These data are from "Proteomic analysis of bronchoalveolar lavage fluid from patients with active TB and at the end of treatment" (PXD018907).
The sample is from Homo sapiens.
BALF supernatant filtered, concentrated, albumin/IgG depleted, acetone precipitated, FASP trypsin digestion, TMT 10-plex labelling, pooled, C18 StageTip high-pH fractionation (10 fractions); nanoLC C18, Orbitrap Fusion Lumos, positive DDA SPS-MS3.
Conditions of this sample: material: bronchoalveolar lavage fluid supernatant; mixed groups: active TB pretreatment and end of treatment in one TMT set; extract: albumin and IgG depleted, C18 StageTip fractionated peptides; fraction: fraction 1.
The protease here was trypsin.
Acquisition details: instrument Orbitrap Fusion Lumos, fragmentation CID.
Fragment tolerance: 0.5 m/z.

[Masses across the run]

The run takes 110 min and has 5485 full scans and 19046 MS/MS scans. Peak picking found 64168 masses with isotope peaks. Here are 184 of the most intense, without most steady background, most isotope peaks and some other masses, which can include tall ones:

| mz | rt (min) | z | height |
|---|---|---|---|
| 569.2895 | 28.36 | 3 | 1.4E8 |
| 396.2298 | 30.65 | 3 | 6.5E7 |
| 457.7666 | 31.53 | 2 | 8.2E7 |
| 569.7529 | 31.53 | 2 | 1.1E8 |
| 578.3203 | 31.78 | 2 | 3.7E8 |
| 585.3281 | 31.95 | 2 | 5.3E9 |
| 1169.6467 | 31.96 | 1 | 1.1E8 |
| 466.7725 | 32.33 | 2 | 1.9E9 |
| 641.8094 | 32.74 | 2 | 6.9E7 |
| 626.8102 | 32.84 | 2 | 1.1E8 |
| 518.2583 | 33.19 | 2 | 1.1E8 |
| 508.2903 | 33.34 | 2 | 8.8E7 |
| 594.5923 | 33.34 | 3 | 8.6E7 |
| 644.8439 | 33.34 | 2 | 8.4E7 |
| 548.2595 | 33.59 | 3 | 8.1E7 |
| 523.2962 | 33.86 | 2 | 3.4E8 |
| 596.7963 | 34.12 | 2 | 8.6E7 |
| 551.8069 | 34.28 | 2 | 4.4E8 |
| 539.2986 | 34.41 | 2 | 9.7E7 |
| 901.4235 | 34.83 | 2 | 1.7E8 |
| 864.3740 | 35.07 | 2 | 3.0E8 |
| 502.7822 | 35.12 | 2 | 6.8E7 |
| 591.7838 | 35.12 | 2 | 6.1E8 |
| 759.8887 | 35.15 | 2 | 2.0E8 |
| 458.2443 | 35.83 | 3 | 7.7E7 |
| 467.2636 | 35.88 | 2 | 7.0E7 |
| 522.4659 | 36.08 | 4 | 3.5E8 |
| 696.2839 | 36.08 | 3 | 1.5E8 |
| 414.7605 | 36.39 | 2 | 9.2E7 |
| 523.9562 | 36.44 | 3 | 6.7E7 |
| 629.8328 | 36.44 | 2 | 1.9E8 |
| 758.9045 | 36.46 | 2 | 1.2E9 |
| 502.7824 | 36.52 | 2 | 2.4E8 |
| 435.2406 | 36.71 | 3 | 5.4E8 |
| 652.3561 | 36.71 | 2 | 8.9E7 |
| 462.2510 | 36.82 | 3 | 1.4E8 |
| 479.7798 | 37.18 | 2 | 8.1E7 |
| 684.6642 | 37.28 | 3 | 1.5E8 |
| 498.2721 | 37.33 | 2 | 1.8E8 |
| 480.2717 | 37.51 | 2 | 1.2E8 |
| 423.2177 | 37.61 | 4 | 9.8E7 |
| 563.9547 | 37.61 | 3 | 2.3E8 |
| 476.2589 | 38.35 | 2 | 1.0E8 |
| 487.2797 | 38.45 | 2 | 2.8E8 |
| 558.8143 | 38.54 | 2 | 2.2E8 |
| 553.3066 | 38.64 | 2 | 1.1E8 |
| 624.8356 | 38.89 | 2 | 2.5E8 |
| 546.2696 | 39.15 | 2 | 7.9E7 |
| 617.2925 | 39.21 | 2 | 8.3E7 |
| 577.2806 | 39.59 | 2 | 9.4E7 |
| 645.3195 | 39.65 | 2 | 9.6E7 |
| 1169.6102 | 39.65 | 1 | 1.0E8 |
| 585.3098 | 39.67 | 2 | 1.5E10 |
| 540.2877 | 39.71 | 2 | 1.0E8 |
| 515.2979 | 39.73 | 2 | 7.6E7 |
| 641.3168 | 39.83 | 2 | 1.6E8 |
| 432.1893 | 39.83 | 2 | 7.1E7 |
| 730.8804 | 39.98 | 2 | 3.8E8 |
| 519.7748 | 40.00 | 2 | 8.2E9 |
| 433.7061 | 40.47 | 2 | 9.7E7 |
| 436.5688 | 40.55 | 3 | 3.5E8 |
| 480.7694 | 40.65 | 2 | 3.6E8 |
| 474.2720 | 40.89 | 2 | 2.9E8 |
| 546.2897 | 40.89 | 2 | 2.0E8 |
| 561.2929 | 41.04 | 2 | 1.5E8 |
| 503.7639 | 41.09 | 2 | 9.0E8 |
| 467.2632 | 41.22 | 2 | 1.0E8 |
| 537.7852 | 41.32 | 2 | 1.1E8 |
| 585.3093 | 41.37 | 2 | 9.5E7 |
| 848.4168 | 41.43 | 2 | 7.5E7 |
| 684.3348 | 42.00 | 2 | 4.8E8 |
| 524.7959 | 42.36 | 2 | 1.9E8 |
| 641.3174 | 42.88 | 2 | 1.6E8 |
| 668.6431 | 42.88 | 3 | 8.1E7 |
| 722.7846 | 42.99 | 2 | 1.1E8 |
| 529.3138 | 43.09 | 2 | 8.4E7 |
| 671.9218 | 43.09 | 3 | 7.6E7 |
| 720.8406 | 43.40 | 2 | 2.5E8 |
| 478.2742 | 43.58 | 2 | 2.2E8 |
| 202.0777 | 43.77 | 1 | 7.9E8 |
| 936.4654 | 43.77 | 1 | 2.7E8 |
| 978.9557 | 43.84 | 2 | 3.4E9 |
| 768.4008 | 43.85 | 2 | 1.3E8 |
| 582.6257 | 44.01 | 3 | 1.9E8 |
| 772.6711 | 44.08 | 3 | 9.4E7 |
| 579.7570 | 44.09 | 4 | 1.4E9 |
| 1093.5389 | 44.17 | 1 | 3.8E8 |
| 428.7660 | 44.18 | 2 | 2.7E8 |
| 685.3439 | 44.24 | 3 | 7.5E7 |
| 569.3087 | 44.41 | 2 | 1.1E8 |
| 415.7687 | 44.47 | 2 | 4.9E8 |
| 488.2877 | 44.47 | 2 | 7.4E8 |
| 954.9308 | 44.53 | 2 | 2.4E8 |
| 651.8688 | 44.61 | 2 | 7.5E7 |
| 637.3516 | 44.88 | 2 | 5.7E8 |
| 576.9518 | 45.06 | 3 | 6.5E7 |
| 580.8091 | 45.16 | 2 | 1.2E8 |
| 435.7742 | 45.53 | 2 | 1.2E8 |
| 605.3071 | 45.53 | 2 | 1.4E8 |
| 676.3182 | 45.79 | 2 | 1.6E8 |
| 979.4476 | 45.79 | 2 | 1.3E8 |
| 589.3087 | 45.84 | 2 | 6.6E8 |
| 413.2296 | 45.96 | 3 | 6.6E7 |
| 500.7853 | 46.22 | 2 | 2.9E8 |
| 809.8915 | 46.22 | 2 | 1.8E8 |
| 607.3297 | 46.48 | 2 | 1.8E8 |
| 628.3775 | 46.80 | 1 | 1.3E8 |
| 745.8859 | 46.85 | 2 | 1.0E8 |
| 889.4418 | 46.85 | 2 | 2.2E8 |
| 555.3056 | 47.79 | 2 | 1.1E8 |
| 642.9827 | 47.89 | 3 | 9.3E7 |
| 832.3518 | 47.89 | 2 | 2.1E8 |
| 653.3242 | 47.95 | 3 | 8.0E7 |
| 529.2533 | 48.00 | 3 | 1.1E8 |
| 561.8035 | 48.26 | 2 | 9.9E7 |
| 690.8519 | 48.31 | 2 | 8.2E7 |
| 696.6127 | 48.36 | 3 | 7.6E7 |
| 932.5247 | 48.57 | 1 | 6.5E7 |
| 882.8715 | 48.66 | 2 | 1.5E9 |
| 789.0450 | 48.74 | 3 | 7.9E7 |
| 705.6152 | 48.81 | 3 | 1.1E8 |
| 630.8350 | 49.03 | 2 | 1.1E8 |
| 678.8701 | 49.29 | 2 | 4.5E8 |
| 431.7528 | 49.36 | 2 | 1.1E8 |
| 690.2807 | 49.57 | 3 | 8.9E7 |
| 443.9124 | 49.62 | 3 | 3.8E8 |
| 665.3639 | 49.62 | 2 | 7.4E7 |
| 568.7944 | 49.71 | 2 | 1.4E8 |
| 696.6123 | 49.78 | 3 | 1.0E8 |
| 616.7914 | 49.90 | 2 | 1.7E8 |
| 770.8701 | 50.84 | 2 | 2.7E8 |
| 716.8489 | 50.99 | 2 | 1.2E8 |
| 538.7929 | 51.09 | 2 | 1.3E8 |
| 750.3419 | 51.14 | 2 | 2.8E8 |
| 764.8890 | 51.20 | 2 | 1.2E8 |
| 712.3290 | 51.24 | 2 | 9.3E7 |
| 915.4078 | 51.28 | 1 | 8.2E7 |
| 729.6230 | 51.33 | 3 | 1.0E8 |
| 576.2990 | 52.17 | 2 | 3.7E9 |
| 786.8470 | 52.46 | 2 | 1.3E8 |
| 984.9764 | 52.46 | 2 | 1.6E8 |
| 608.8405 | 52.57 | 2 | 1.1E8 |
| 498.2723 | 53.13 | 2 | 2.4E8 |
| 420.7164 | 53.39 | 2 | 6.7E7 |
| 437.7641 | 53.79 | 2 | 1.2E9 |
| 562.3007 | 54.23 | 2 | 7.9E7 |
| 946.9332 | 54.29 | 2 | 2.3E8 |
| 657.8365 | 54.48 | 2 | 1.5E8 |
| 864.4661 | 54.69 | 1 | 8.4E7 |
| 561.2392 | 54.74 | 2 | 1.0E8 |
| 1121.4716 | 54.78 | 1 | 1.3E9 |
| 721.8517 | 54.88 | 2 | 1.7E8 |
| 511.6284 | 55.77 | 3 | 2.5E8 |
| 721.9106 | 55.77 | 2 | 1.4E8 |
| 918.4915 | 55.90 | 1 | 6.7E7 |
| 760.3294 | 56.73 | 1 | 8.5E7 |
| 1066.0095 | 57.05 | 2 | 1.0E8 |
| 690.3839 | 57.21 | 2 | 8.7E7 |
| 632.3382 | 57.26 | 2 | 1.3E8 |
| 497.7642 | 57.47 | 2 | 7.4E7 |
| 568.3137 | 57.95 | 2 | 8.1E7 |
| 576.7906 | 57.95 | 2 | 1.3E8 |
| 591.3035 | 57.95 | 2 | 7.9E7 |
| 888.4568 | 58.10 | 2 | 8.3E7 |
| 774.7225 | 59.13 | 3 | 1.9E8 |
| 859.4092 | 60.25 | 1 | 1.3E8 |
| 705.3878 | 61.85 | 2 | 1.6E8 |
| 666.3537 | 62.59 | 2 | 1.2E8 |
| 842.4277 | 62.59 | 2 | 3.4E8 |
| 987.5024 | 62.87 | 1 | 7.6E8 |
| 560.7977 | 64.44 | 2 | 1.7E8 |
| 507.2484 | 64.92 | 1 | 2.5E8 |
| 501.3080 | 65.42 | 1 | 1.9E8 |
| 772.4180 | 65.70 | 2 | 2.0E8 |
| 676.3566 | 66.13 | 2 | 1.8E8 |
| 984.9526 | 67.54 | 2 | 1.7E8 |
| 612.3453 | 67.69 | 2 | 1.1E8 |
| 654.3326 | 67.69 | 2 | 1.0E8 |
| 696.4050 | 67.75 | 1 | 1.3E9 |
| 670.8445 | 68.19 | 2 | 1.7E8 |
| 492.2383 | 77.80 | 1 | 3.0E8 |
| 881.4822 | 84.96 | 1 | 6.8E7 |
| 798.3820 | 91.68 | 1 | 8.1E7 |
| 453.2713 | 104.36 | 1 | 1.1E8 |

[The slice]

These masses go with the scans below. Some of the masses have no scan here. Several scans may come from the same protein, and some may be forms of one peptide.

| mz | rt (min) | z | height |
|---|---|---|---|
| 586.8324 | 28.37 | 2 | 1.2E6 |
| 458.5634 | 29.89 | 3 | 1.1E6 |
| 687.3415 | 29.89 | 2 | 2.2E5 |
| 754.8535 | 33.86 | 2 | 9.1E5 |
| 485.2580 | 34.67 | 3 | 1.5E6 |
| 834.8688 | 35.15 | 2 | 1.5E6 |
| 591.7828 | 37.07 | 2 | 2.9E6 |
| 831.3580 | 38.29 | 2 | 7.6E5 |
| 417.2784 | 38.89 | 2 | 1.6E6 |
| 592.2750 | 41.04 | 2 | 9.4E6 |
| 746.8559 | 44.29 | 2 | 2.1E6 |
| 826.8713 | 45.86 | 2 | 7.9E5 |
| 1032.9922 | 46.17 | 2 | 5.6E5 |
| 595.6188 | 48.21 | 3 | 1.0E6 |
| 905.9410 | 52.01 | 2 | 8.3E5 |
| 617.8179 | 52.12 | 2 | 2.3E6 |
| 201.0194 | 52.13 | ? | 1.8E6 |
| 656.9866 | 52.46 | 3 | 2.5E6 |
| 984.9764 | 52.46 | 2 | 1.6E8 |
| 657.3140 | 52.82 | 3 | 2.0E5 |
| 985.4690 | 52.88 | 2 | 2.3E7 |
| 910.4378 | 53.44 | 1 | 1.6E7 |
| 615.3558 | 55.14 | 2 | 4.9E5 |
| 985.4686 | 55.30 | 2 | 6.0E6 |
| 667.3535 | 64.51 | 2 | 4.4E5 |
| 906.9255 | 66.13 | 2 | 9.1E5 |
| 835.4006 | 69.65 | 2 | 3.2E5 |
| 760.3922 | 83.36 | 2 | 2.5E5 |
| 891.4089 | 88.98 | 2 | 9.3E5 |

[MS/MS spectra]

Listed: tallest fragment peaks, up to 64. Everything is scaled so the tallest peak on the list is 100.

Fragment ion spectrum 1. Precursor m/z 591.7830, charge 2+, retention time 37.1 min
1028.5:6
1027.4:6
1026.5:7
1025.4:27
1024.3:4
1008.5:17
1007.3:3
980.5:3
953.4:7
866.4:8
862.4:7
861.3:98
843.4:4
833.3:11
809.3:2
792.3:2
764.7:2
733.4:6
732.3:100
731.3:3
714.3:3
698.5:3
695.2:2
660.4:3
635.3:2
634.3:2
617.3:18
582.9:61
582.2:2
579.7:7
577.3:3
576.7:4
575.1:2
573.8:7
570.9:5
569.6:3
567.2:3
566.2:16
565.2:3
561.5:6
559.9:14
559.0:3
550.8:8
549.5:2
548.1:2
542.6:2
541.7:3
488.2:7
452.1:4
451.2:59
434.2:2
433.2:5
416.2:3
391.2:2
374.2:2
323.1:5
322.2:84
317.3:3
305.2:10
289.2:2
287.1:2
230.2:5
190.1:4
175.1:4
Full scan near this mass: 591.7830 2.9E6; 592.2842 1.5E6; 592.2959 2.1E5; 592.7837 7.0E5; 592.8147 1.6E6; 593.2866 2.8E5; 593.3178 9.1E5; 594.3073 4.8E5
What each peak is:
m/z 175.1: y1
m/z 289.2: a1
m/z 305.2: y2-NH3
m/z 317.3: b1
m/z 322.2: y2
m/z 374.2: b2
m/z 433.2: y3-H2O
m/z 451.2: y3
m/z 452.1: y3 isotope
m/z 488.2: b3
m/z 566.2: y4
m/z 567.2: y4 isotope
m/z 582.9: precursor-H2O^2+
m/z 617.3: b4
m/z 714.3: b5-H2O
m/z 732.3: b5
m/z 733.4: b5 isotope
m/z 792.3: y6-NH3
m/z 809.3: y6
m/z 833.3: a6
m/z 861.3: b6
m/z 862.4: b6 isotope
m/z 866.4: y7
m/z 980.5: a7
m/z 1008.5: b7
Top hit: (+229.16)-SGNEDEFR, confident, 99%

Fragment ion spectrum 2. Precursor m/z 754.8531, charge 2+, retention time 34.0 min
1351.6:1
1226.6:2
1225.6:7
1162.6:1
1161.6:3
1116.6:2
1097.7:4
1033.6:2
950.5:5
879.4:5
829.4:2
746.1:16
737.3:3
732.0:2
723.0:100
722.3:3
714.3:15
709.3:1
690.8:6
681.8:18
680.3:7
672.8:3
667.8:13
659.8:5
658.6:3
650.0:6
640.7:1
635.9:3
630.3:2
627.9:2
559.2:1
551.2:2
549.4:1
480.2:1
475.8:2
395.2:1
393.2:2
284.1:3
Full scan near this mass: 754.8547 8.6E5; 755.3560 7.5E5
What each peak is:
m/z 284.1: y2
m/z 393.2: b1
m/z 630.3: y5
m/z 680.3: b4
m/z 681.8: b10^2+
m/z 746.1: precursor-H2O^2+
m/z 829.4: y7
m/z 879.4: b6
m/z 950.5: b7
m/z 1116.6: y10
m/z 1225.6: b9
m/z 1226.6: b9 isotope
Top hit: (+229.16)-YSAEAQAM(+15.99)QHQ, confident, 99%

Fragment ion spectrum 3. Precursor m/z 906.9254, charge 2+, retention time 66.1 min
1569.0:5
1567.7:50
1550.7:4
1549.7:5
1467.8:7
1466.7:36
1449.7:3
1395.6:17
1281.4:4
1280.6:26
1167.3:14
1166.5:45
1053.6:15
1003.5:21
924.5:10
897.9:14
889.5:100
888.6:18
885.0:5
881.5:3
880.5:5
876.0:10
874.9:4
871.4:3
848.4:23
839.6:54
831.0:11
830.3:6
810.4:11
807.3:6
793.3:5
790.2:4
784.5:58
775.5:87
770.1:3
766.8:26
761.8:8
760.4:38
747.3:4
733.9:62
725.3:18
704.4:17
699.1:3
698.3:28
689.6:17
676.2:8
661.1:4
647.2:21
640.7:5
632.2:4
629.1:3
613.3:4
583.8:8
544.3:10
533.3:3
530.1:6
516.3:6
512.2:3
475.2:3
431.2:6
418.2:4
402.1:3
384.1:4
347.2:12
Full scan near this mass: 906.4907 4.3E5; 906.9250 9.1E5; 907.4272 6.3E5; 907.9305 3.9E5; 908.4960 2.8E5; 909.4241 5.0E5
What each peak is:
m/z 347.2: y3
m/z 418.2: y4
m/z 475.2: b3
m/z 516.3: y5-NH3
m/z 533.3: y5
m/z 647.2: y6 or b5
m/z 760.4: b6
m/z 793.3: y7-NH3
m/z 810.4: y7
m/z 871.4: b7-H2O
m/z 889.5: b7
m/z 897.9: precursor-H2O^2+
m/z 924.5: y8
m/z 1003.5: b8
m/z 1053.6: y9
m/z 1166.5: y10
m/z 1167.3: y10 isotope
m/z 1280.6: b10
m/z 1281.4: b10 isotope
m/z 1395.6: b11
m/z 1449.7: b12-NH3
m/z 1466.7: b12
m/z 1467.8: b12 isotope
m/z 1549.7: b13-H2O
m/z 1567.7: b13
Top hit: (+229.16)-TGSGDIENYNDATQV, confident, 99%

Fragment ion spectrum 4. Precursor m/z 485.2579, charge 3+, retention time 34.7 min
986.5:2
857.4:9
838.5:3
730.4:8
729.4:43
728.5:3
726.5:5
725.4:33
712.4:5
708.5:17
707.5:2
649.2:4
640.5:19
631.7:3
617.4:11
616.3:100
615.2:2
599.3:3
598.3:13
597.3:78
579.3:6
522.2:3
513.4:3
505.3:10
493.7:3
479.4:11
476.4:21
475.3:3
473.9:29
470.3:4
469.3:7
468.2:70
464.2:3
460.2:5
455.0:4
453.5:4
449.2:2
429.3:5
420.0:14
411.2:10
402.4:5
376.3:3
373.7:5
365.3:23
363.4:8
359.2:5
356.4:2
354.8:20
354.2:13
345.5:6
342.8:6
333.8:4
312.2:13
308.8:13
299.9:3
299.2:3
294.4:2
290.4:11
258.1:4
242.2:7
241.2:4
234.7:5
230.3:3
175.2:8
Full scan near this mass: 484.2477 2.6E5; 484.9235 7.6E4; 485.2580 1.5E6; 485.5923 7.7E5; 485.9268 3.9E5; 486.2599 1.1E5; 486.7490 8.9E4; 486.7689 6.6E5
What each peak is:
m/z 175.2: y1
m/z 234.7: y4^2+
m/z 290.4: y5-H2O^2+
m/z 299.2: y5^2+
m/z 308.8: b3^2+
m/z 312.2: y2
m/z 354.2: y6-H2O^2+
m/z 359.2: b1
m/z 363.4: y6^2+
m/z 365.3: b4^2+
m/z 411.2: y3
m/z 420.0: y7^2+
m/z 429.3: b5^2+
m/z 460.2: a2
m/z 468.2: y4
m/z 469.3: y4 isotope
m/z 479.4: precursor-H2O^3+
m/z 493.7: b6^2+
m/z 522.2: b7^2+
m/z 579.3: y5-H2O
m/z 597.3: y5
m/z 616.3: b3
m/z 617.4: b3 isotope
m/z 640.5: b9^2+
m/z 712.4: b4-NH3
m/z 725.4: y6
m/z 726.5: y6 isotope
m/z 729.4: b4
m/z 730.4: b4 isotope
m/z 838.5: y7
m/z 857.4: b5
m/z 986.5: b6
Top hit: (+229.16)-EEQLQEGVHR, confident, 99%

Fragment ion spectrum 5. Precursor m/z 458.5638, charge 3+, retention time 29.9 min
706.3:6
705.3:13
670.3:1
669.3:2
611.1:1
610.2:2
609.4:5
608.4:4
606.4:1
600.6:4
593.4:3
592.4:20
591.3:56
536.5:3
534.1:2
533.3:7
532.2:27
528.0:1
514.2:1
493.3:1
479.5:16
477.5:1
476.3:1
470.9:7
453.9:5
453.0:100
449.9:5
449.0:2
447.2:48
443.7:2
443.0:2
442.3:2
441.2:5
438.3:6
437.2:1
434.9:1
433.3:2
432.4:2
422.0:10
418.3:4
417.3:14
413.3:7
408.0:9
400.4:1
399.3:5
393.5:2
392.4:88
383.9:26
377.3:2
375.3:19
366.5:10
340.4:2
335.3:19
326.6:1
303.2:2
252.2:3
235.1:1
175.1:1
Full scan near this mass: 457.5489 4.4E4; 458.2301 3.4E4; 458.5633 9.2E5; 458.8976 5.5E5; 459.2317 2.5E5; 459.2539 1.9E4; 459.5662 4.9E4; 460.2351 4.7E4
What each peak is:
m/z 335.3: y5^2+
m/z 392.4: y6^2+
m/z 417.3: y3
m/z 418.3: y3 isotope
m/z 422.0: b5^2+
m/z 449.9: y7^2+
m/z 479.5: b6^2+
m/z 532.2: y4
m/z 533.3: y4 isotope
m/z 536.5: b7^2+
m/z 591.3: b3
m/z 592.4: b3 isotope
m/z 705.3: b4
m/z 706.3: b4 isotope
Top hit: (+229.16)-FVDNHDNQR, confident, 99%

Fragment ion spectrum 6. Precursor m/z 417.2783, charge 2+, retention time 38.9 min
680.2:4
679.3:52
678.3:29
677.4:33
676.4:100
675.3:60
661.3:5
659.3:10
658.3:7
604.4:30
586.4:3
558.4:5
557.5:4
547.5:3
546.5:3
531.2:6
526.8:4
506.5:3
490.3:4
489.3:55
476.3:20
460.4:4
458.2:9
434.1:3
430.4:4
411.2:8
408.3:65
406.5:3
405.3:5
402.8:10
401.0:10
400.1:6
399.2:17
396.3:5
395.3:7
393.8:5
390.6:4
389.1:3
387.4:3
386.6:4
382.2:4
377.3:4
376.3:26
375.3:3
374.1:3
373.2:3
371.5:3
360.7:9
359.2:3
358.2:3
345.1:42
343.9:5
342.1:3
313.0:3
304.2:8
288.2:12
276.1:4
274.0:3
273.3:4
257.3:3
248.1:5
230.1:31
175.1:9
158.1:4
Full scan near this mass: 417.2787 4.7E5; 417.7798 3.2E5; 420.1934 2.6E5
What each peak is: -
Top hit: unassigned

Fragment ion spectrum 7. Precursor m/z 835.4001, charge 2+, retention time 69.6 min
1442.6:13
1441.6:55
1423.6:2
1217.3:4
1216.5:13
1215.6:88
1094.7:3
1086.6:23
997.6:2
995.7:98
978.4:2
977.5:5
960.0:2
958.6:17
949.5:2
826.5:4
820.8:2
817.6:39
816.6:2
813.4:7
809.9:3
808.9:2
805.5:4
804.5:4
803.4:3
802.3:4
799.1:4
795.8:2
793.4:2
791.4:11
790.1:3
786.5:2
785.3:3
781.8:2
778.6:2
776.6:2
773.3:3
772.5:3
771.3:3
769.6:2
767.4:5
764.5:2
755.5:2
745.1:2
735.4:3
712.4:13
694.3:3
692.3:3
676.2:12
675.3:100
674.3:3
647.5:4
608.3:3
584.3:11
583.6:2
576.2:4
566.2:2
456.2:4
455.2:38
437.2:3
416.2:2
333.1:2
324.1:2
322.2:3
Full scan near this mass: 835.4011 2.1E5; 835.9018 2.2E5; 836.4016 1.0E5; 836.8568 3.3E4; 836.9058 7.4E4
What each peak is:
m/z 416.2: b2
m/z 437.2: y4-H2O
m/z 455.2: y4
m/z 456.2: y4 isotope
m/z 576.2: b3
m/z 584.3: y5
m/z 647.5: a4
m/z 675.3: b4
m/z 676.2: b4 isotope
m/z 694.3: y6-H2O
m/z 712.4: y6
m/z 772.5: b5
m/z 826.5: precursor-H2O^2+
m/z 958.6: b7
m/z 977.5: y9-H2O
m/z 995.7: y9
m/z 1086.6: b8
m/z 1094.7: y10
m/z 1215.6: b9
m/z 1216.5: b9 isotope
m/z 1423.6: b11-H2O
m/z 1441.6: b11
m/z 1442.6: b11 isotope
Top hit: (+229.16)-GEC(+57.02)VPGEQEPEPI, confident, 99%

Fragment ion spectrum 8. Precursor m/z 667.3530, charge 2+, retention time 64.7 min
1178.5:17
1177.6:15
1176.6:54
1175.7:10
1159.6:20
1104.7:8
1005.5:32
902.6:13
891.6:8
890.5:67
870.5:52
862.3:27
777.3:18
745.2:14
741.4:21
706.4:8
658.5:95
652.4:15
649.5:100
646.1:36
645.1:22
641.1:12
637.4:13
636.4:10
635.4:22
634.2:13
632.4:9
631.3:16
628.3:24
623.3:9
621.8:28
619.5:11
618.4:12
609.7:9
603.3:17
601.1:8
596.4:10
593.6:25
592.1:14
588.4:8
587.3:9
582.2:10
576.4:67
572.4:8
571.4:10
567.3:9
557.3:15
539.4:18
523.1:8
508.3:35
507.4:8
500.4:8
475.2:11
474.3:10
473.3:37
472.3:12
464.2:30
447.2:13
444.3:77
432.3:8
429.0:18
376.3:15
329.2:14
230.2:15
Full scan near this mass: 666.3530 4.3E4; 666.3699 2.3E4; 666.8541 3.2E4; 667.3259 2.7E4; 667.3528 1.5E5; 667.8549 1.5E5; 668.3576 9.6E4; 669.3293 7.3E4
What each peak is:
m/z 329.2: b1
m/z 444.3: b2
m/z 447.2: y3-NH3
m/z 464.2: y3
m/z 539.4: b3-H2O
m/z 557.3: b3
m/z 628.3: b4
m/z 658.5: precursor-H2O^2+
m/z 706.4: y5
m/z 741.4: b5
m/z 777.3: y6
m/z 870.5: b6
m/z 890.5: y7
m/z 891.6: y7 isotope
m/z 1005.5: y8
m/z 1159.6: b8
Top hit: (+229.16)-VDIALEC(+57.02)ER, confident, 99%

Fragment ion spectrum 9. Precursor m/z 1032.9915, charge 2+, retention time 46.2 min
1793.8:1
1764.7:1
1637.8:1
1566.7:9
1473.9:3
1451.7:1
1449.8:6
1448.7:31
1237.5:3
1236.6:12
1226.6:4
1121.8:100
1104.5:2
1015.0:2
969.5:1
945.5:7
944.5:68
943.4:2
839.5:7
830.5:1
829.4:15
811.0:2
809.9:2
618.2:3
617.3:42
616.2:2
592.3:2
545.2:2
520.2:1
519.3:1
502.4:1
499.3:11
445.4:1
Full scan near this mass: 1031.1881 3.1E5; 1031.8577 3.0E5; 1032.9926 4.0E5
What each peak is:
m/z 445.4: b3
m/z 499.3: y5
m/z 502.4: b4
m/z 617.3: b5
m/z 618.2: b5 isotope
m/z 829.4: b7
m/z 830.5: b7 isotope
m/z 839.5: y8
m/z 944.5: b8
m/z 945.5: b8 isotope
m/z 1104.5: y11-NH3
m/z 1121.8: y11
m/z 1226.6: b11
m/z 1236.6: y12
m/z 1237.5: y12 isotope
m/z 1448.7: y14
m/z 1449.8: y14 isotope
m/z 1451.7: b13
m/z 1566.7: b14
m/z 1637.8: b15
m/z 1793.8: b17
Top hit: (+229.16)-AGSGDPDDPGQPQDAGVPR, confident, 99%

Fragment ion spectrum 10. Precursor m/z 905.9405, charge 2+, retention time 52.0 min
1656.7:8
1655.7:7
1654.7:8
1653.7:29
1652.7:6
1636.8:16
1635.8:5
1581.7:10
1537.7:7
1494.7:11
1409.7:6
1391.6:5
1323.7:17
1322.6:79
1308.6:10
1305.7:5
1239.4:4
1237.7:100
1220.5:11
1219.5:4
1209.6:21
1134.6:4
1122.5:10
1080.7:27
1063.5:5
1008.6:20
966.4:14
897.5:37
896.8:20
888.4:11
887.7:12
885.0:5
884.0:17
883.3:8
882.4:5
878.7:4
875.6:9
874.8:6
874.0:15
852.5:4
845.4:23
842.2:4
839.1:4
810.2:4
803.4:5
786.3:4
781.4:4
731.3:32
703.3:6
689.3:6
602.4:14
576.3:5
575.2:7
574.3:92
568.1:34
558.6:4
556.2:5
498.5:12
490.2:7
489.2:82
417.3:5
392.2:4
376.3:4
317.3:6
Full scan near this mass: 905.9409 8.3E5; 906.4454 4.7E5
What each peak is:
m/z 317.3: b1
m/z 489.2: b3
m/z 490.2: b3 isotope
m/z 556.2: y5-H2O
m/z 574.3: y5
m/z 575.2: y5 isotope
m/z 602.4: b4
m/z 689.3: y6
m/z 703.3: a5
m/z 731.3: b5
m/z 786.3: y7-NH3
m/z 803.4: y7
m/z 845.4: b6
m/z 896.8: precursor-H2O^2+
m/z 966.4: y8
m/z 1008.6: b7
m/z 1063.5: y9-NH3
m/z 1080.7: y9
m/z 1122.5: b8
m/z 1209.6: y10
m/z 1219.5: b9-H2O
m/z 1220.5: b9-NH3
m/z 1237.7: b9
m/z 1305.7: y11-NH3
m/z 1308.6: b10
m/z 1322.6: y11
m/z 1323.7: y11 isotope
m/z 1391.6: b11-H2O
m/z 1409.7: b11
m/z 1494.7: y13
m/z 1537.7: b12
m/z 1636.8: b13
Top hit: (+229.16)-SGDIENYNDATQVR, confident, 99%

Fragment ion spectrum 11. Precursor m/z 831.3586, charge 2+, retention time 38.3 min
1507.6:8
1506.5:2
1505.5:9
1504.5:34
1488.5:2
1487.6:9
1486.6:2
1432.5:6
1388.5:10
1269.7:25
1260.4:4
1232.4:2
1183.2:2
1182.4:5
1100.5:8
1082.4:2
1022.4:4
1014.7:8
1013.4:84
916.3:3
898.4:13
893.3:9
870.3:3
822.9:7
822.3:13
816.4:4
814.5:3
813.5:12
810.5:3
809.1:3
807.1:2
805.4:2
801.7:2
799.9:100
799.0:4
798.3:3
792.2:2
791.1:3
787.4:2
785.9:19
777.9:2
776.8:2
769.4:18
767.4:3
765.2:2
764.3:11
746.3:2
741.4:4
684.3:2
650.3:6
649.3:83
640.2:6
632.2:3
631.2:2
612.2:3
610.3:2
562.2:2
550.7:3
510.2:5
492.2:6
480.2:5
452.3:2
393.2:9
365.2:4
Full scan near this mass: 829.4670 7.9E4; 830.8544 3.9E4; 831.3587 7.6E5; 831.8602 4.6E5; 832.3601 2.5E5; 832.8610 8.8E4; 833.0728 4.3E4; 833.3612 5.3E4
What each peak is:
m/z 365.2: a1
m/z 393.2: b1
m/z 452.3: a2
m/z 480.2: b2
m/z 562.2: y4
m/z 612.2: a3
m/z 631.2: y5-H2O
m/z 632.2: y5-NH3
m/z 640.2: b3
m/z 649.3: y5
m/z 650.3: y5 isotope
m/z 741.4: a4
m/z 746.3: y6-H2O
m/z 764.3: y6
m/z 765.2: y6 isotope
m/z 769.4: b4
m/z 822.3: precursor-H2O^2+
m/z 870.3: a5
m/z 893.3: y7
m/z 898.4: b5
m/z 1013.4: b6
m/z 1022.4: y8
m/z 1082.4: b7-H2O
m/z 1100.5: b7
m/z 1182.4: y9
m/z 1183.2: y9 isotope
m/z 1260.4: b8
m/z 1388.5: b9
m/z 1487.6: b10
m/z 1488.5: b10 isotope
Top hit: (+229.16)-YSC(+57.02)EEDSC(+57.02)QVR, confident, 99%

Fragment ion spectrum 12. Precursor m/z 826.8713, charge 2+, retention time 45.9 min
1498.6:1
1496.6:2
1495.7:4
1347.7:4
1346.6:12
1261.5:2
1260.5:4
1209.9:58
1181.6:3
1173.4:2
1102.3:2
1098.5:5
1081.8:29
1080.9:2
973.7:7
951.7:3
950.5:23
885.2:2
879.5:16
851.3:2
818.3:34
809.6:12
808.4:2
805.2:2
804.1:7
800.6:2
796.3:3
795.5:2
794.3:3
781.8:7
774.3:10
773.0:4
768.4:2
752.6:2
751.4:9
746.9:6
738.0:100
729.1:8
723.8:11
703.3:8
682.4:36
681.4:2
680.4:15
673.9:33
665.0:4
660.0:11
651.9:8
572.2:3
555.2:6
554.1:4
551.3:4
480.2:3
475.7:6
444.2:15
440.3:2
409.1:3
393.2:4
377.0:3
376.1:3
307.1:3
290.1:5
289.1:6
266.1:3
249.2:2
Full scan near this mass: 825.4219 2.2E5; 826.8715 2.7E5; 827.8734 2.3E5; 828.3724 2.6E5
Relative to scan 2, the neutral mass is about 144.04 Da heavier. Recurring here: that scan's b1, b4, b6 and b7. Shifted by that mass: scan 2's y5 to 774.3 (y6 here), y10 to 1260.5 (y11 here).
What each peak is:
m/z 289.1: y2-H2O
m/z 307.1: y2
m/z 393.2: b1
m/z 444.2: y3
m/z 480.2: b2
m/z 551.3: b3
m/z 555.2: y4-NH3
m/z 572.2: y4
m/z 673.9: b10^2+
m/z 680.4: b4
m/z 681.4: b4 isotope
m/z 703.3: y5
m/z 738.0: b11^2+
m/z 751.4: b5
m/z 774.3: y6
m/z 818.3: precursor-H2O^2+
m/z 879.5: b6
m/z 950.5: b7
m/z 951.7: b7 isotope
m/z 1181.6: a9
m/z 1260.5: y11
m/z 1261.5: y11 isotope
m/z 1346.6: b10
m/z 1347.7: b10 isotope
Top hit: (+229.16)-YSAEAQAMQHQC(+57.02), confident, 99%

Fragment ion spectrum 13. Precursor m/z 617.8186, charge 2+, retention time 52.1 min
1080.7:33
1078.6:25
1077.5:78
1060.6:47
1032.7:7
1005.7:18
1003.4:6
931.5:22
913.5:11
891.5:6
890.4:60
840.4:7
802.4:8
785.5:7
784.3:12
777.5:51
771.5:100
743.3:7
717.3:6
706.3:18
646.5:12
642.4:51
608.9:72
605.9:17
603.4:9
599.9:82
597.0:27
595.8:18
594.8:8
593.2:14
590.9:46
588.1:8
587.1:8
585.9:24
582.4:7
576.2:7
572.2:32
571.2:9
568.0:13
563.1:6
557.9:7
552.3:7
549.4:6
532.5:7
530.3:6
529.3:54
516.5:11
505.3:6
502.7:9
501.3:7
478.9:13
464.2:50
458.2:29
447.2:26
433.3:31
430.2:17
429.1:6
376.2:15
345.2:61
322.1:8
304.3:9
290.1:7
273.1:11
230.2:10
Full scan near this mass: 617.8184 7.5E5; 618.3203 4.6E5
Against scan 8, this peptide measures about 99.07 Da lighter. Recurring here: scan 8's y3, y5, y6 and y7. Moved by the same mass: scan 8's b2 to 345.2 (b1 here), b3 to 458.2 (b2 here), b4 to 529.3 (b3 here), b5 to 642.4 (b4 here), b6 to 771.5 (b5 here).
What each peak is:
m/z 304.3: y2
m/z 345.2: b1
m/z 430.2: a2
m/z 447.2: y3-NH3
m/z 458.2: b2
m/z 464.2: y3
m/z 501.3: a3
m/z 529.3: b3
m/z 530.3: b3 isotope
m/z 576.2: y4-NH3
m/z 593.2: y4
m/z 608.9: precursor-H2O^2+
m/z 642.4: b4
m/z 706.3: y5
m/z 771.5: b5
m/z 777.5: y6
m/z 890.4: y7
m/z 891.5: y7 isotope
m/z 913.5: b6-H2O
m/z 931.5: b6
m/z 1060.6: b7
Top hit: (+229.16)-DIALEC(+57.02)ER, confident, 99%

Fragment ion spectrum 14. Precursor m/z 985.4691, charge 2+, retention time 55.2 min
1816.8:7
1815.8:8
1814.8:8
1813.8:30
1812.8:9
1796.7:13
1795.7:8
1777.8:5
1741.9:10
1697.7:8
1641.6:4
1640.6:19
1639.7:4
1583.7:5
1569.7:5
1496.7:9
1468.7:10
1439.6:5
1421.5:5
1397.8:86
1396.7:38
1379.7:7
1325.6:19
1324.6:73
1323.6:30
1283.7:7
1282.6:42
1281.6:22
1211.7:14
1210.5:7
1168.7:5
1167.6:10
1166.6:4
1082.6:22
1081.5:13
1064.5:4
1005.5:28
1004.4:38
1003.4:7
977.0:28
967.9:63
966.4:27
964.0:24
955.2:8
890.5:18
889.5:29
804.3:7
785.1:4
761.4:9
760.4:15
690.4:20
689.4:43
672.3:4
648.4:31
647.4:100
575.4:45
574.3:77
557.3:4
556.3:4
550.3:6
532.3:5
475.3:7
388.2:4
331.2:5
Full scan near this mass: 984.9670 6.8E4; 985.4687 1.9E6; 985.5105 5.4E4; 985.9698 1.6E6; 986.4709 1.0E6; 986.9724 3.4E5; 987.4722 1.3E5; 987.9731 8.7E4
Against scan 3, this peptide measures about 157.09 Da heavier. The peaks in common include that scan's b3, b6, b7 and b8. Moved by the same mass: that scan's y8 to 1081.5 (y9 here), y9 to 1210.5 (y10 here), y10 to 1323.6 (y11 here).
What each peak is:
m/z 331.2: b1
m/z 388.2: b2
m/z 475.3: b3
m/z 532.3: b4
m/z 556.3: y5-H2O
m/z 557.3: y5-NH3
m/z 574.3: y5
m/z 647.4: b5
m/z 648.4: b5 isotope
m/z 672.3: y6-NH3
m/z 689.4: y6
m/z 690.4: y6 isotope
m/z 760.4: b6
m/z 761.4: b6 isotope
m/z 804.3: y7
m/z 889.5: b7
m/z 890.5: b7 isotope
m/z 1003.4: b8
m/z 1064.5: y9-NH3
m/z 1081.5: y9
m/z 1166.6: b9
m/z 1210.5: y10
m/z 1281.6: b10
m/z 1323.6: y11
m/z 1379.7: b11-NH3
m/z 1396.7: b11
m/z 1439.6: a12
m/z 1639.7: y15
m/z 1777.8: b15-H2O
m/z 1795.7: b15
Top hit: (+229.16)-TGSGDIENYN(+0.98)DATQVR, leaning, 65%; (+229.16)-TGSGDIEN(+0.98)YNDATQVR, doubtful, 35%

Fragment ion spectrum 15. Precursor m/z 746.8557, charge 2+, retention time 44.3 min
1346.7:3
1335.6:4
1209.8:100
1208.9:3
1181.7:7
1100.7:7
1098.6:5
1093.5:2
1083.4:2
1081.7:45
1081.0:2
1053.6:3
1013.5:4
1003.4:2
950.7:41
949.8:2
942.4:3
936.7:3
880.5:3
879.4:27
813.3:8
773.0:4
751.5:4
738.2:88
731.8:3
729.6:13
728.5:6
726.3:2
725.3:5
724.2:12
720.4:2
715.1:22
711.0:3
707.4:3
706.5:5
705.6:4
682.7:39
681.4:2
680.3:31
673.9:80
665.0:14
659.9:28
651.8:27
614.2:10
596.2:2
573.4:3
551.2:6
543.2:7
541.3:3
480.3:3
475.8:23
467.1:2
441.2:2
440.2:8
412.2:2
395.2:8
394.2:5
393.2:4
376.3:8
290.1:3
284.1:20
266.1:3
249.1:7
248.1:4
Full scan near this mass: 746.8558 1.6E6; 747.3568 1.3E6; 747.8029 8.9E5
Against scan 2, this peptide measures about 15.99 Da lighter. Recurring here: that scan's b1, b4, b6 and y2. Moved by the same mass, divided by the ion's charge: that scan's b10^2+ to 673.9, y5 to 614.2, y7 to 813.3.
What each peak is:
m/z 266.1: y2-H2O
m/z 284.1: y2
m/z 393.2: b1
m/z 394.2: y3-H2O
m/z 395.2: y3-NH3
m/z 412.2: y3
m/z 480.3: b2
m/z 543.2: y4
m/z 551.2: b3
m/z 596.2: y5-H2O
m/z 614.2: y5
m/z 665.0: b10-H2O^2+
m/z 673.9: b10^2+
m/z 680.3: b4
m/z 681.4: b4 isotope
m/z 738.2: precursor-H2O^2+
m/z 751.5: b5
m/z 813.3: y7
m/z 879.4: b6
m/z 880.5: b6 isotope
m/z 942.4: y8
m/z 1013.5: y9
m/z 1053.6: a8
m/z 1083.4: y10-NH3
m/z 1346.7: b10
Top hit: (+229.16)-YSAEAQAMQHQ, confident, 99%

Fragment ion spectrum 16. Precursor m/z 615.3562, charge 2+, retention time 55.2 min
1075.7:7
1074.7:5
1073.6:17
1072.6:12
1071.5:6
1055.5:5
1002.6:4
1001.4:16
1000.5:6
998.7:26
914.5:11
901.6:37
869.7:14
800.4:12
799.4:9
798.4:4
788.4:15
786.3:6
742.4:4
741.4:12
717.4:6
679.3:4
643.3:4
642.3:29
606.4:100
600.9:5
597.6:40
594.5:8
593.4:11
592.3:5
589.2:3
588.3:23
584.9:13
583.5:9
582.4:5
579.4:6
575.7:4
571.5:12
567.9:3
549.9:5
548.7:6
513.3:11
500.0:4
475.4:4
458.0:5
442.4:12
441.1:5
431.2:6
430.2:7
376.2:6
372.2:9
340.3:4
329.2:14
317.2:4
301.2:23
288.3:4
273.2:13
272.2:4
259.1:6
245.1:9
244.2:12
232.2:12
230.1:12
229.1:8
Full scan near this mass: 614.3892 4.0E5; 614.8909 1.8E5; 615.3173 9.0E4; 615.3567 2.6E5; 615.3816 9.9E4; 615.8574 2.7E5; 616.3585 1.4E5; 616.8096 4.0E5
What each peak is:
m/z 232.2: y2
m/z 301.2: a1
m/z 329.2: b1
m/z 442.4: b2
m/z 513.3: b3
m/z 588.3: y5
m/z 589.2: y5 isotope
m/z 606.4: precursor-H2O^2+
m/z 642.3: b4
m/z 643.3: b4 isotope
m/z 717.4: y6
m/z 741.4: b5
m/z 742.4: b5 isotope
m/z 788.4: y7
m/z 869.7: b6
m/z 901.6: y8
m/z 998.7: b7
m/z 1055.5: b8
Top hit: (+229.16)-VLAEVQEGR, confident, 99%

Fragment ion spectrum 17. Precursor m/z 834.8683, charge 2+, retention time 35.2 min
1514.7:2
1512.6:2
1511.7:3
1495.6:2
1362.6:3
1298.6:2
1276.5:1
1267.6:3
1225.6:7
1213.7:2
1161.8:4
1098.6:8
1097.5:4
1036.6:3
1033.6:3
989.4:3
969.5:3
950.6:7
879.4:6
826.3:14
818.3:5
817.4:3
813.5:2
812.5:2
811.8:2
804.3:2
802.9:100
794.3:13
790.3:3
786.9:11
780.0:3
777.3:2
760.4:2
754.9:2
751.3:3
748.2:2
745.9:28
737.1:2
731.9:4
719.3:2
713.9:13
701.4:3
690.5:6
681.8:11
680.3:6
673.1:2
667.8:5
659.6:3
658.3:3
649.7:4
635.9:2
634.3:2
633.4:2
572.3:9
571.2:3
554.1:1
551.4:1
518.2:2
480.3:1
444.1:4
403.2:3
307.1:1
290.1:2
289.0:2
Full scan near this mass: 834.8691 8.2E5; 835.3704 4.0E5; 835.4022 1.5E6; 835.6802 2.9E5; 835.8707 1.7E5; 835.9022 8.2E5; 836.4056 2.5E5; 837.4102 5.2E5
Relative to scan 12, the neutral mass is about 15.99 Da heavier. The peaks in common include that scan's b2, b4, b5, b6, y2, y3 and y4. Moved by the same mass, divided by the ion's charge: scan 12's b10 to 1362.6, b10^2+ to 681.8, b11^2+ to 745.9, y5 to 719.3, y6 to 790.3.
What each peak is:
m/z 289.0: y2-H2O
m/z 307.1: y2
m/z 444.1: y3
m/z 480.3: b2
m/z 572.3: y4
m/z 680.3: b4
m/z 681.8: b10^2+
m/z 719.3: y5
m/z 745.9: b11^2+
m/z 751.3: b5
m/z 790.3: y6
m/z 879.4: b6
m/z 989.4: y8
m/z 1097.5: b8
m/z 1225.6: b9
m/z 1362.6: b10
Top hit: (+229.16)-YSAEAQAM(+15.99)QHQC(+57.02), confident, 99%

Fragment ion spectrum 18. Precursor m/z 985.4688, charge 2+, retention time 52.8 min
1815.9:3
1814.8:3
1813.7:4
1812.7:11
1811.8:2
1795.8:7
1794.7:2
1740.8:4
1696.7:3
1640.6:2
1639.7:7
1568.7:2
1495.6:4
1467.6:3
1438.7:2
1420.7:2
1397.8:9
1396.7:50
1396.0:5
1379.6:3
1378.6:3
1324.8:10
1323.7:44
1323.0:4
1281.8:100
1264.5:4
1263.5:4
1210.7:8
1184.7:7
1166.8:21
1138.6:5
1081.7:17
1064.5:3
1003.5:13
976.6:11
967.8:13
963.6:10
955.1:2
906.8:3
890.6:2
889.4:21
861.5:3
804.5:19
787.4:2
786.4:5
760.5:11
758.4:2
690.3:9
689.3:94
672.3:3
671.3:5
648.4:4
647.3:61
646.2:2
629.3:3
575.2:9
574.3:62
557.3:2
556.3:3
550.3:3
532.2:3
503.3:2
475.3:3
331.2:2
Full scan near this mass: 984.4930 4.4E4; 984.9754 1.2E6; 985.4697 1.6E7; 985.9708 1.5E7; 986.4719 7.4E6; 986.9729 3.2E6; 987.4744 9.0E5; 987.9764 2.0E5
Against scan 3, the neutral mass is about 157.09 Da heavier. The peaks in common include that scan's b3, b6, b7 and b8. Moved by the same mass: that scan's y7 to 967.8 (y8 here), y8 to 1081.7 (y9 here), y9 to 1210.7 (y10 here), y10 to 1323.7 (y11 here).
What each peak is:
m/z 331.2: b1
m/z 475.3: b3
m/z 503.3: y4
m/z 556.3: y5-H2O
m/z 574.3: y5
m/z 575.2: y5 isotope
m/z 629.3: b5-H2O
m/z 647.3: b5
m/z 648.4: b5 isotope
m/z 671.3: y6-H2O
m/z 689.3: y6
m/z 690.3: y6 isotope
m/z 760.5: b6
m/z 786.4: y7-H2O
m/z 804.5: y7
m/z 861.5: a7
m/z 889.4: b7
m/z 890.6: b7 isotope
m/z 967.8: y8
m/z 976.6: precursor-H2O^2+
m/z 1003.5: b8
m/z 1064.5: y9-NH3
m/z 1081.7: y9
m/z 1138.6: a9
m/z 1166.8: b9
m/z 1210.7: y10
m/z 1263.5: b10-H2O
m/z 1281.8: b10
m/z 1323.7: y11
m/z 1324.8: y11 isotope
m/z 1378.6: b11-H2O
m/z 1379.6: b11-NH3
m/z 1396.7: b11
m/z 1397.8: b11 isotope
m/z 1420.7: y12-H2O
m/z 1438.7: y12
m/z 1467.6: b12
m/z 1495.6: y13
m/z 1568.7: b13
m/z 1639.7: y15
m/z 1640.6: y15 isotope
m/z 1696.7: b14
m/z 1795.8: b15
Top hit: (+229.16)-TGSGDIENYN(+0.98)DATQVR, confident, 99%

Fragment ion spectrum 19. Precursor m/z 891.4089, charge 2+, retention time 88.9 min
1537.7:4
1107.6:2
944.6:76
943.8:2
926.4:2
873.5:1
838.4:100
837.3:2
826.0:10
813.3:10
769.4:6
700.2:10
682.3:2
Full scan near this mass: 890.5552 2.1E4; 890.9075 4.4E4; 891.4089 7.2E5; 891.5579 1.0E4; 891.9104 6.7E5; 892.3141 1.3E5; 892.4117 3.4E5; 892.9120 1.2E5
What each peak is:
m/z 682.3: b3
m/z 769.4: b12^2+
m/z 838.4: b5
m/z 926.4: y9-H2O
m/z 944.6: y9
m/z 1107.6: b8
m/z 1537.7: b12
Top hit: (+229.16)-EYC(+57.02)GVPGDGDEELL, fairly confident, 90%

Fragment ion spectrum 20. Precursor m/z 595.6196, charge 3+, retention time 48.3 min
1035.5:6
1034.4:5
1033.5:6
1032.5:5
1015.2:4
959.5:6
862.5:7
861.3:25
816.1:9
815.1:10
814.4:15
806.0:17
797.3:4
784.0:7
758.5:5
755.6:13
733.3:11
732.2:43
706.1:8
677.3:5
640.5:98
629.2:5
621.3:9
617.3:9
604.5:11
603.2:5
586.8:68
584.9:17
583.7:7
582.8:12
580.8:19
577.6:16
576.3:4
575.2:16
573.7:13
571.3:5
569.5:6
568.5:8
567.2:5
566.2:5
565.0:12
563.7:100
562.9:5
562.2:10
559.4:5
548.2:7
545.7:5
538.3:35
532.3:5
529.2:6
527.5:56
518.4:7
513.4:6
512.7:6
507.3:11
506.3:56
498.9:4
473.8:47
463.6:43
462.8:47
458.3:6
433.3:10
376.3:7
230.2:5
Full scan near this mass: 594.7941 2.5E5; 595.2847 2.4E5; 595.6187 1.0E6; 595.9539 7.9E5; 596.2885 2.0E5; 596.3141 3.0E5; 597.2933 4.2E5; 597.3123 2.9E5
Relative to scan 1, this peptide measures about 602.29 Da heavier. Recurring here: that scan's b4, b5 and b6.
What each peak is:
m/z 433.3: y10^3+
m/z 462.8: y7^2+
m/z 506.3: y4
m/z 507.3: y4 isotope
m/z 527.5: y8^2+
m/z 573.7: b8-H2O^2+
m/z 582.8: b8^2+
m/z 584.9: y9^2+
m/z 603.2: y5-H2O
m/z 617.3: b4
m/z 621.3: y5
m/z 640.5: b9^2+
m/z 706.1: b10^2+
m/z 732.2: b5
m/z 733.3: b5 isotope
m/z 755.6: b11^2+
m/z 806.0: b12^2+
m/z 861.3: b6
m/z 862.5: b6 isotope
m/z 1035.5: y8-H2O
Top hit: (+229.16)-SGNEDEFRN(+0.98)MVTR, confident, 98%

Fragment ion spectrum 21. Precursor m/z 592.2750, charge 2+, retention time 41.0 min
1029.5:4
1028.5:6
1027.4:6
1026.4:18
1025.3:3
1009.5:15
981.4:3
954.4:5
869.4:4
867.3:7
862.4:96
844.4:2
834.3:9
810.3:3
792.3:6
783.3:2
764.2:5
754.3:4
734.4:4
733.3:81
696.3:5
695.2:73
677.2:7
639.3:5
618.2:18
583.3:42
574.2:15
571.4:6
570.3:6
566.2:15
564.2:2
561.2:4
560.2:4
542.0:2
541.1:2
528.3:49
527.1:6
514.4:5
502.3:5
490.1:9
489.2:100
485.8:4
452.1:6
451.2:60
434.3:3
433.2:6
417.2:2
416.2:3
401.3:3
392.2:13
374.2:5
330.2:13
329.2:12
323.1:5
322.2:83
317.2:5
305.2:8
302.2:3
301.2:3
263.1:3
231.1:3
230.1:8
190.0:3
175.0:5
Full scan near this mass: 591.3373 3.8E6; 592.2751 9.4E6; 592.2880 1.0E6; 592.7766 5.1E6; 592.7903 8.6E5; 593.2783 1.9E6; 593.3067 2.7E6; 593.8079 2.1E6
Against scan 1, the neutral mass is about 0.98 Da heavier. Shared peaks include scan 1's b1, b2, y1, y2, y3 and y4.
What each peak is:
m/z 175.0: y1
m/z 305.2: y2-NH3
m/z 317.2: b1
m/z 322.2: y2
m/z 374.2: b2
m/z 433.2: y3-H2O
m/z 451.2: y3
m/z 452.1: y3 isotope
m/z 489.2: b3
m/z 490.1: b3 isotope
m/z 566.2: y4
m/z 583.3: precursor-H2O^2+
m/z 618.2: b4
m/z 677.2: y5-H2O
m/z 695.2: y5
m/z 696.3: y5 isotope
m/z 733.3: b5
m/z 734.4: b5 isotope
m/z 792.3: y6-H2O
m/z 810.3: y6
m/z 834.3: a6
m/z 844.4: b6-H2O
m/z 862.4: b6
m/z 867.3: y7
m/z 981.4: a7
m/z 1009.5: b7
Top hit: (+229.16)-SGN(+0.98)EDEFR, confident, 99%

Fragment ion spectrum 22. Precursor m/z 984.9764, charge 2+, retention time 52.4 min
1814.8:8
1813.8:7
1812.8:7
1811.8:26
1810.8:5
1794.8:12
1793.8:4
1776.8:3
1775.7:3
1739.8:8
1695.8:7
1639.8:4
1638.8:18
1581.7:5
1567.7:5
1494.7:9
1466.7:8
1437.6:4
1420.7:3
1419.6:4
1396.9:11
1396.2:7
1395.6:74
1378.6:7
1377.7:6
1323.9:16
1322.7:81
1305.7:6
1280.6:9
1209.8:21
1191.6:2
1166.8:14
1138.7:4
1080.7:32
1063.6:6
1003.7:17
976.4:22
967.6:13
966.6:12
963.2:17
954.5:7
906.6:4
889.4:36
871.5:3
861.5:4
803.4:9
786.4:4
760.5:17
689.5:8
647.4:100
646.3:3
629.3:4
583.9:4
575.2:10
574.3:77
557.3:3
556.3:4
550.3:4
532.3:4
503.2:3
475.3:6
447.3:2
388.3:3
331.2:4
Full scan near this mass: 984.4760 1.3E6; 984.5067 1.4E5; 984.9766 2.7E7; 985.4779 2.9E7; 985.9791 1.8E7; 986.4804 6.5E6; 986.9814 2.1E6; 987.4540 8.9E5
Against scan 18, the neutral mass is about 0.98 Da lighter. Recurring here: scan 18's b5, b6, b7, b8, b9, y4, y5 and y6.
What each peak is:
m/z 331.2: b1
m/z 388.3: b2
m/z 447.3: a3
m/z 475.3: b3
m/z 503.2: y4
m/z 532.3: b4
m/z 556.3: y5-H2O
m/z 574.3: y5
m/z 575.2: y5 isotope
m/z 629.3: b5-H2O
m/z 647.4: b5
m/z 689.5: y6
m/z 760.5: b6
m/z 786.4: y7-NH3
m/z 803.4: y7
m/z 861.5: a7
m/z 871.5: b7-H2O
m/z 889.4: b7
m/z 966.6: y8
m/z 1003.7: b8
m/z 1063.6: y9-NH3
m/z 1080.7: y9
m/z 1166.8: b9
m/z 1191.6: y10-H2O
m/z 1280.6: b10
m/z 1305.7: y11-NH3
m/z 1322.7: y11
m/z 1377.7: b11-H2O
m/z 1378.6: b11-NH3
m/z 1395.6: b11
m/z 1419.6: y12-H2O
m/z 1437.6: y12
m/z 1466.7: b12
m/z 1494.7: y13
m/z 1567.7: b13
m/z 1581.7: y14
m/z 1638.8: y15
m/z 1639.8: y15 isotope
m/z 1695.8: b14
m/z 1794.8: b15
Top hit: (+229.16)-TGSGDIENYNDATQVR, confident, 99%

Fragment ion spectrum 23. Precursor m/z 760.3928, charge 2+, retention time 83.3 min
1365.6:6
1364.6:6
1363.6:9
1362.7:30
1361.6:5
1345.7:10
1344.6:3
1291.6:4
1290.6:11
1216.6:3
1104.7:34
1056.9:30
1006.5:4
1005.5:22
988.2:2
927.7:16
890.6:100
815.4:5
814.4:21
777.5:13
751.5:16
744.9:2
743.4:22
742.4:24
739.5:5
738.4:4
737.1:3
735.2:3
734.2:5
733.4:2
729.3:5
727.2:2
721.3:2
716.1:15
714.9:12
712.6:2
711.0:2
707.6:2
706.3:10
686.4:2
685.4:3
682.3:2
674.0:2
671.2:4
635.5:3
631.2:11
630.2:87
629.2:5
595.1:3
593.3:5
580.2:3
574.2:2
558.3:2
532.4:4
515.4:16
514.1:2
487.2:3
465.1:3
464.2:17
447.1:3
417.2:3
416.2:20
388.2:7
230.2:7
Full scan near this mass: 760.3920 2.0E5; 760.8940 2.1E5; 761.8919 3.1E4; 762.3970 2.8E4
Compared with scan 8, this peptide measures about 186.08 Da heavier. Recurring here: that scan's y3, y5, y6, y7 and y8. Shifted by that mass: scan 8's b1 to 515.4 (b2 here), b2 to 630.2 (b3 here), b4 to 814.4 (b5 here), b5 to 927.7 (b6 here), b6 to 1056.9 (b7 here).
What each peak is:
m/z 388.2: a1
m/z 416.2: b1
m/z 417.2: b1 isotope
m/z 447.1: y3-NH3
m/z 464.2: y3
m/z 465.1: y3 isotope
m/z 515.4: b2
m/z 593.3: y4
m/z 630.2: b3
m/z 631.2: b3 isotope
m/z 706.3: y5
m/z 751.5: precursor-H2O^2+
m/z 777.5: y6
m/z 814.4: b5
m/z 815.4: b5 isotope
m/z 890.6: y7
m/z 927.7: b6
m/z 1005.5: y8
m/z 1006.5: y8 isotope
m/z 1056.9: b7
m/z 1104.7: y9
m/z 1216.6: b8
m/z 1345.7: b9
Top hit: (+229.16)-WVDIALEC(+57.02)ER, confident, 99%

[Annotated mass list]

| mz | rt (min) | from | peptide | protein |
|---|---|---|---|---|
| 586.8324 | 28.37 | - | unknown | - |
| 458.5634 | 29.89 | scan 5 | (+229.16)-FVDNHDNQR | AMY1A (or a close relative) |
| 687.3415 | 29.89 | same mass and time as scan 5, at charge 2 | (+229.16)-FVDNHDNQR | AMY1A (or a close relative) |
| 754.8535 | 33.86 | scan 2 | (+229.16)-YSAEAQAM(+15.99)QHQ | MUC5B |
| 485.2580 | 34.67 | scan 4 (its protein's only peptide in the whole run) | (+229.16)-EEQLQEGVHR | FCGR1A (or a close relative) (rests on one peptide) |
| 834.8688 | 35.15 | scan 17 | (+229.16)-YSAEAQAM(+15.99)QHQC(+57.02) | MUC5B |
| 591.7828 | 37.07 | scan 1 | (+229.16)-SGNEDEFR | AMY1A (or a close relative) |
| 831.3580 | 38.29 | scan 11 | (+229.16)-YSC(+57.02)EEDSC(+57.02)QVR | MUC5B |
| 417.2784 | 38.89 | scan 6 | unknown | - |
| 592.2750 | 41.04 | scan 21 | (+229.16)-SGN(+0.98)EDEFR | AMY1A (or a close relative) |
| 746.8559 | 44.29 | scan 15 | (+229.16)-YSAEAQAMQHQ | MUC5B |
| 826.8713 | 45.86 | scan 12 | (+229.16)-YSAEAQAMQHQC(+57.02) | MUC5B |
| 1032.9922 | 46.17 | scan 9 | (+229.16)-AGSGDPDDPGQPQDAGVPR | RARRES1 |
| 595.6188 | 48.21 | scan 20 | (+229.16)-SGNEDEFRN(+0.98)MVTR | AMY1A (or a close relative) |
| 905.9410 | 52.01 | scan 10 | (+229.16)-SGDIENYNDATQVR | AMY1A (or a close relative) |
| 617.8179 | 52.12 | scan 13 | (+229.16)-DIALEC(+57.02)ER | AMY1A (or a close relative) |
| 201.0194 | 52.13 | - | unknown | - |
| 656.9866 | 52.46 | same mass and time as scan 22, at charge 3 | (+229.16)-TGSGDIENYNDATQVR | AMY1A (or a close relative) |
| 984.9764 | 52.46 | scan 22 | (+229.16)-TGSGDIENYNDATQVR | AMY1A (or a close relative) |
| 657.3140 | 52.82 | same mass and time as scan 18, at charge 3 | (+229.16)-TGSGDIENYN(+0.98)DATQVR | AMY1A (or a close relative) |
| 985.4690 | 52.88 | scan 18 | (+229.16)-TGSGDIENYN(+0.98)DATQVR | AMY1A (or a close relative) |
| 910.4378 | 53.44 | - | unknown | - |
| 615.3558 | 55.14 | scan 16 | (+229.16)-VLAEVQEGR | RARRES1 |
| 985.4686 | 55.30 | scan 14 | (+229.16)-TGSGDIENYN(+0.98)DATQVR (site uncertain) | AMY1A (or a close relative) |
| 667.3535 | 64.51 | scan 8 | (+229.16)-VDIALEC(+57.02)ER | AMY1A (or a close relative) |
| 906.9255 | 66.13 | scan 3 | (+229.16)-TGSGDIENYNDATQV | AMY1A (or a close relative) |
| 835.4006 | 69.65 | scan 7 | (+229.16)-GEC(+57.02)VPGEQEPEPI | AMBP |
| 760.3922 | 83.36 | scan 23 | (+229.16)-WVDIALEC(+57.02)ER | AMY1A (or a close relative) |
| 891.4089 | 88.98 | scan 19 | (+229.16)-EYC(+57.02)GVPGDGDEELL | AMBP |

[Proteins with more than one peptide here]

- Scans 1, 3, 5, 8, 10, 13, 14, 18, 20, 21, 22 and 23: 9 peptides of Alpha-amylase 1A (AMY1A, P0DUB6). These scans cover residues 36-45, 88-100, 158-173 and 310-318 of its 511 residues. Each could also come from a close relative.
- Scans 2, 11, 12, 15 and 17: 3 peptides of Mucin-5B (MUC5B, Q9HC84). These scans cover residues 5651-5661 and 5691-5702 of its 5762 residues.
- Scans 7 and 19: 2 peptides of Protein AMBP (AMBP, P02760). These scans cover residues 186-198 and 335-348 of its 352 residues.
- Scans 9 and 16: 2 peptides of Retinoic acid receptor responder protein 1 (RARRES1, P49788). These scans cover residues 38-56 and 82-90 of its 294 residues.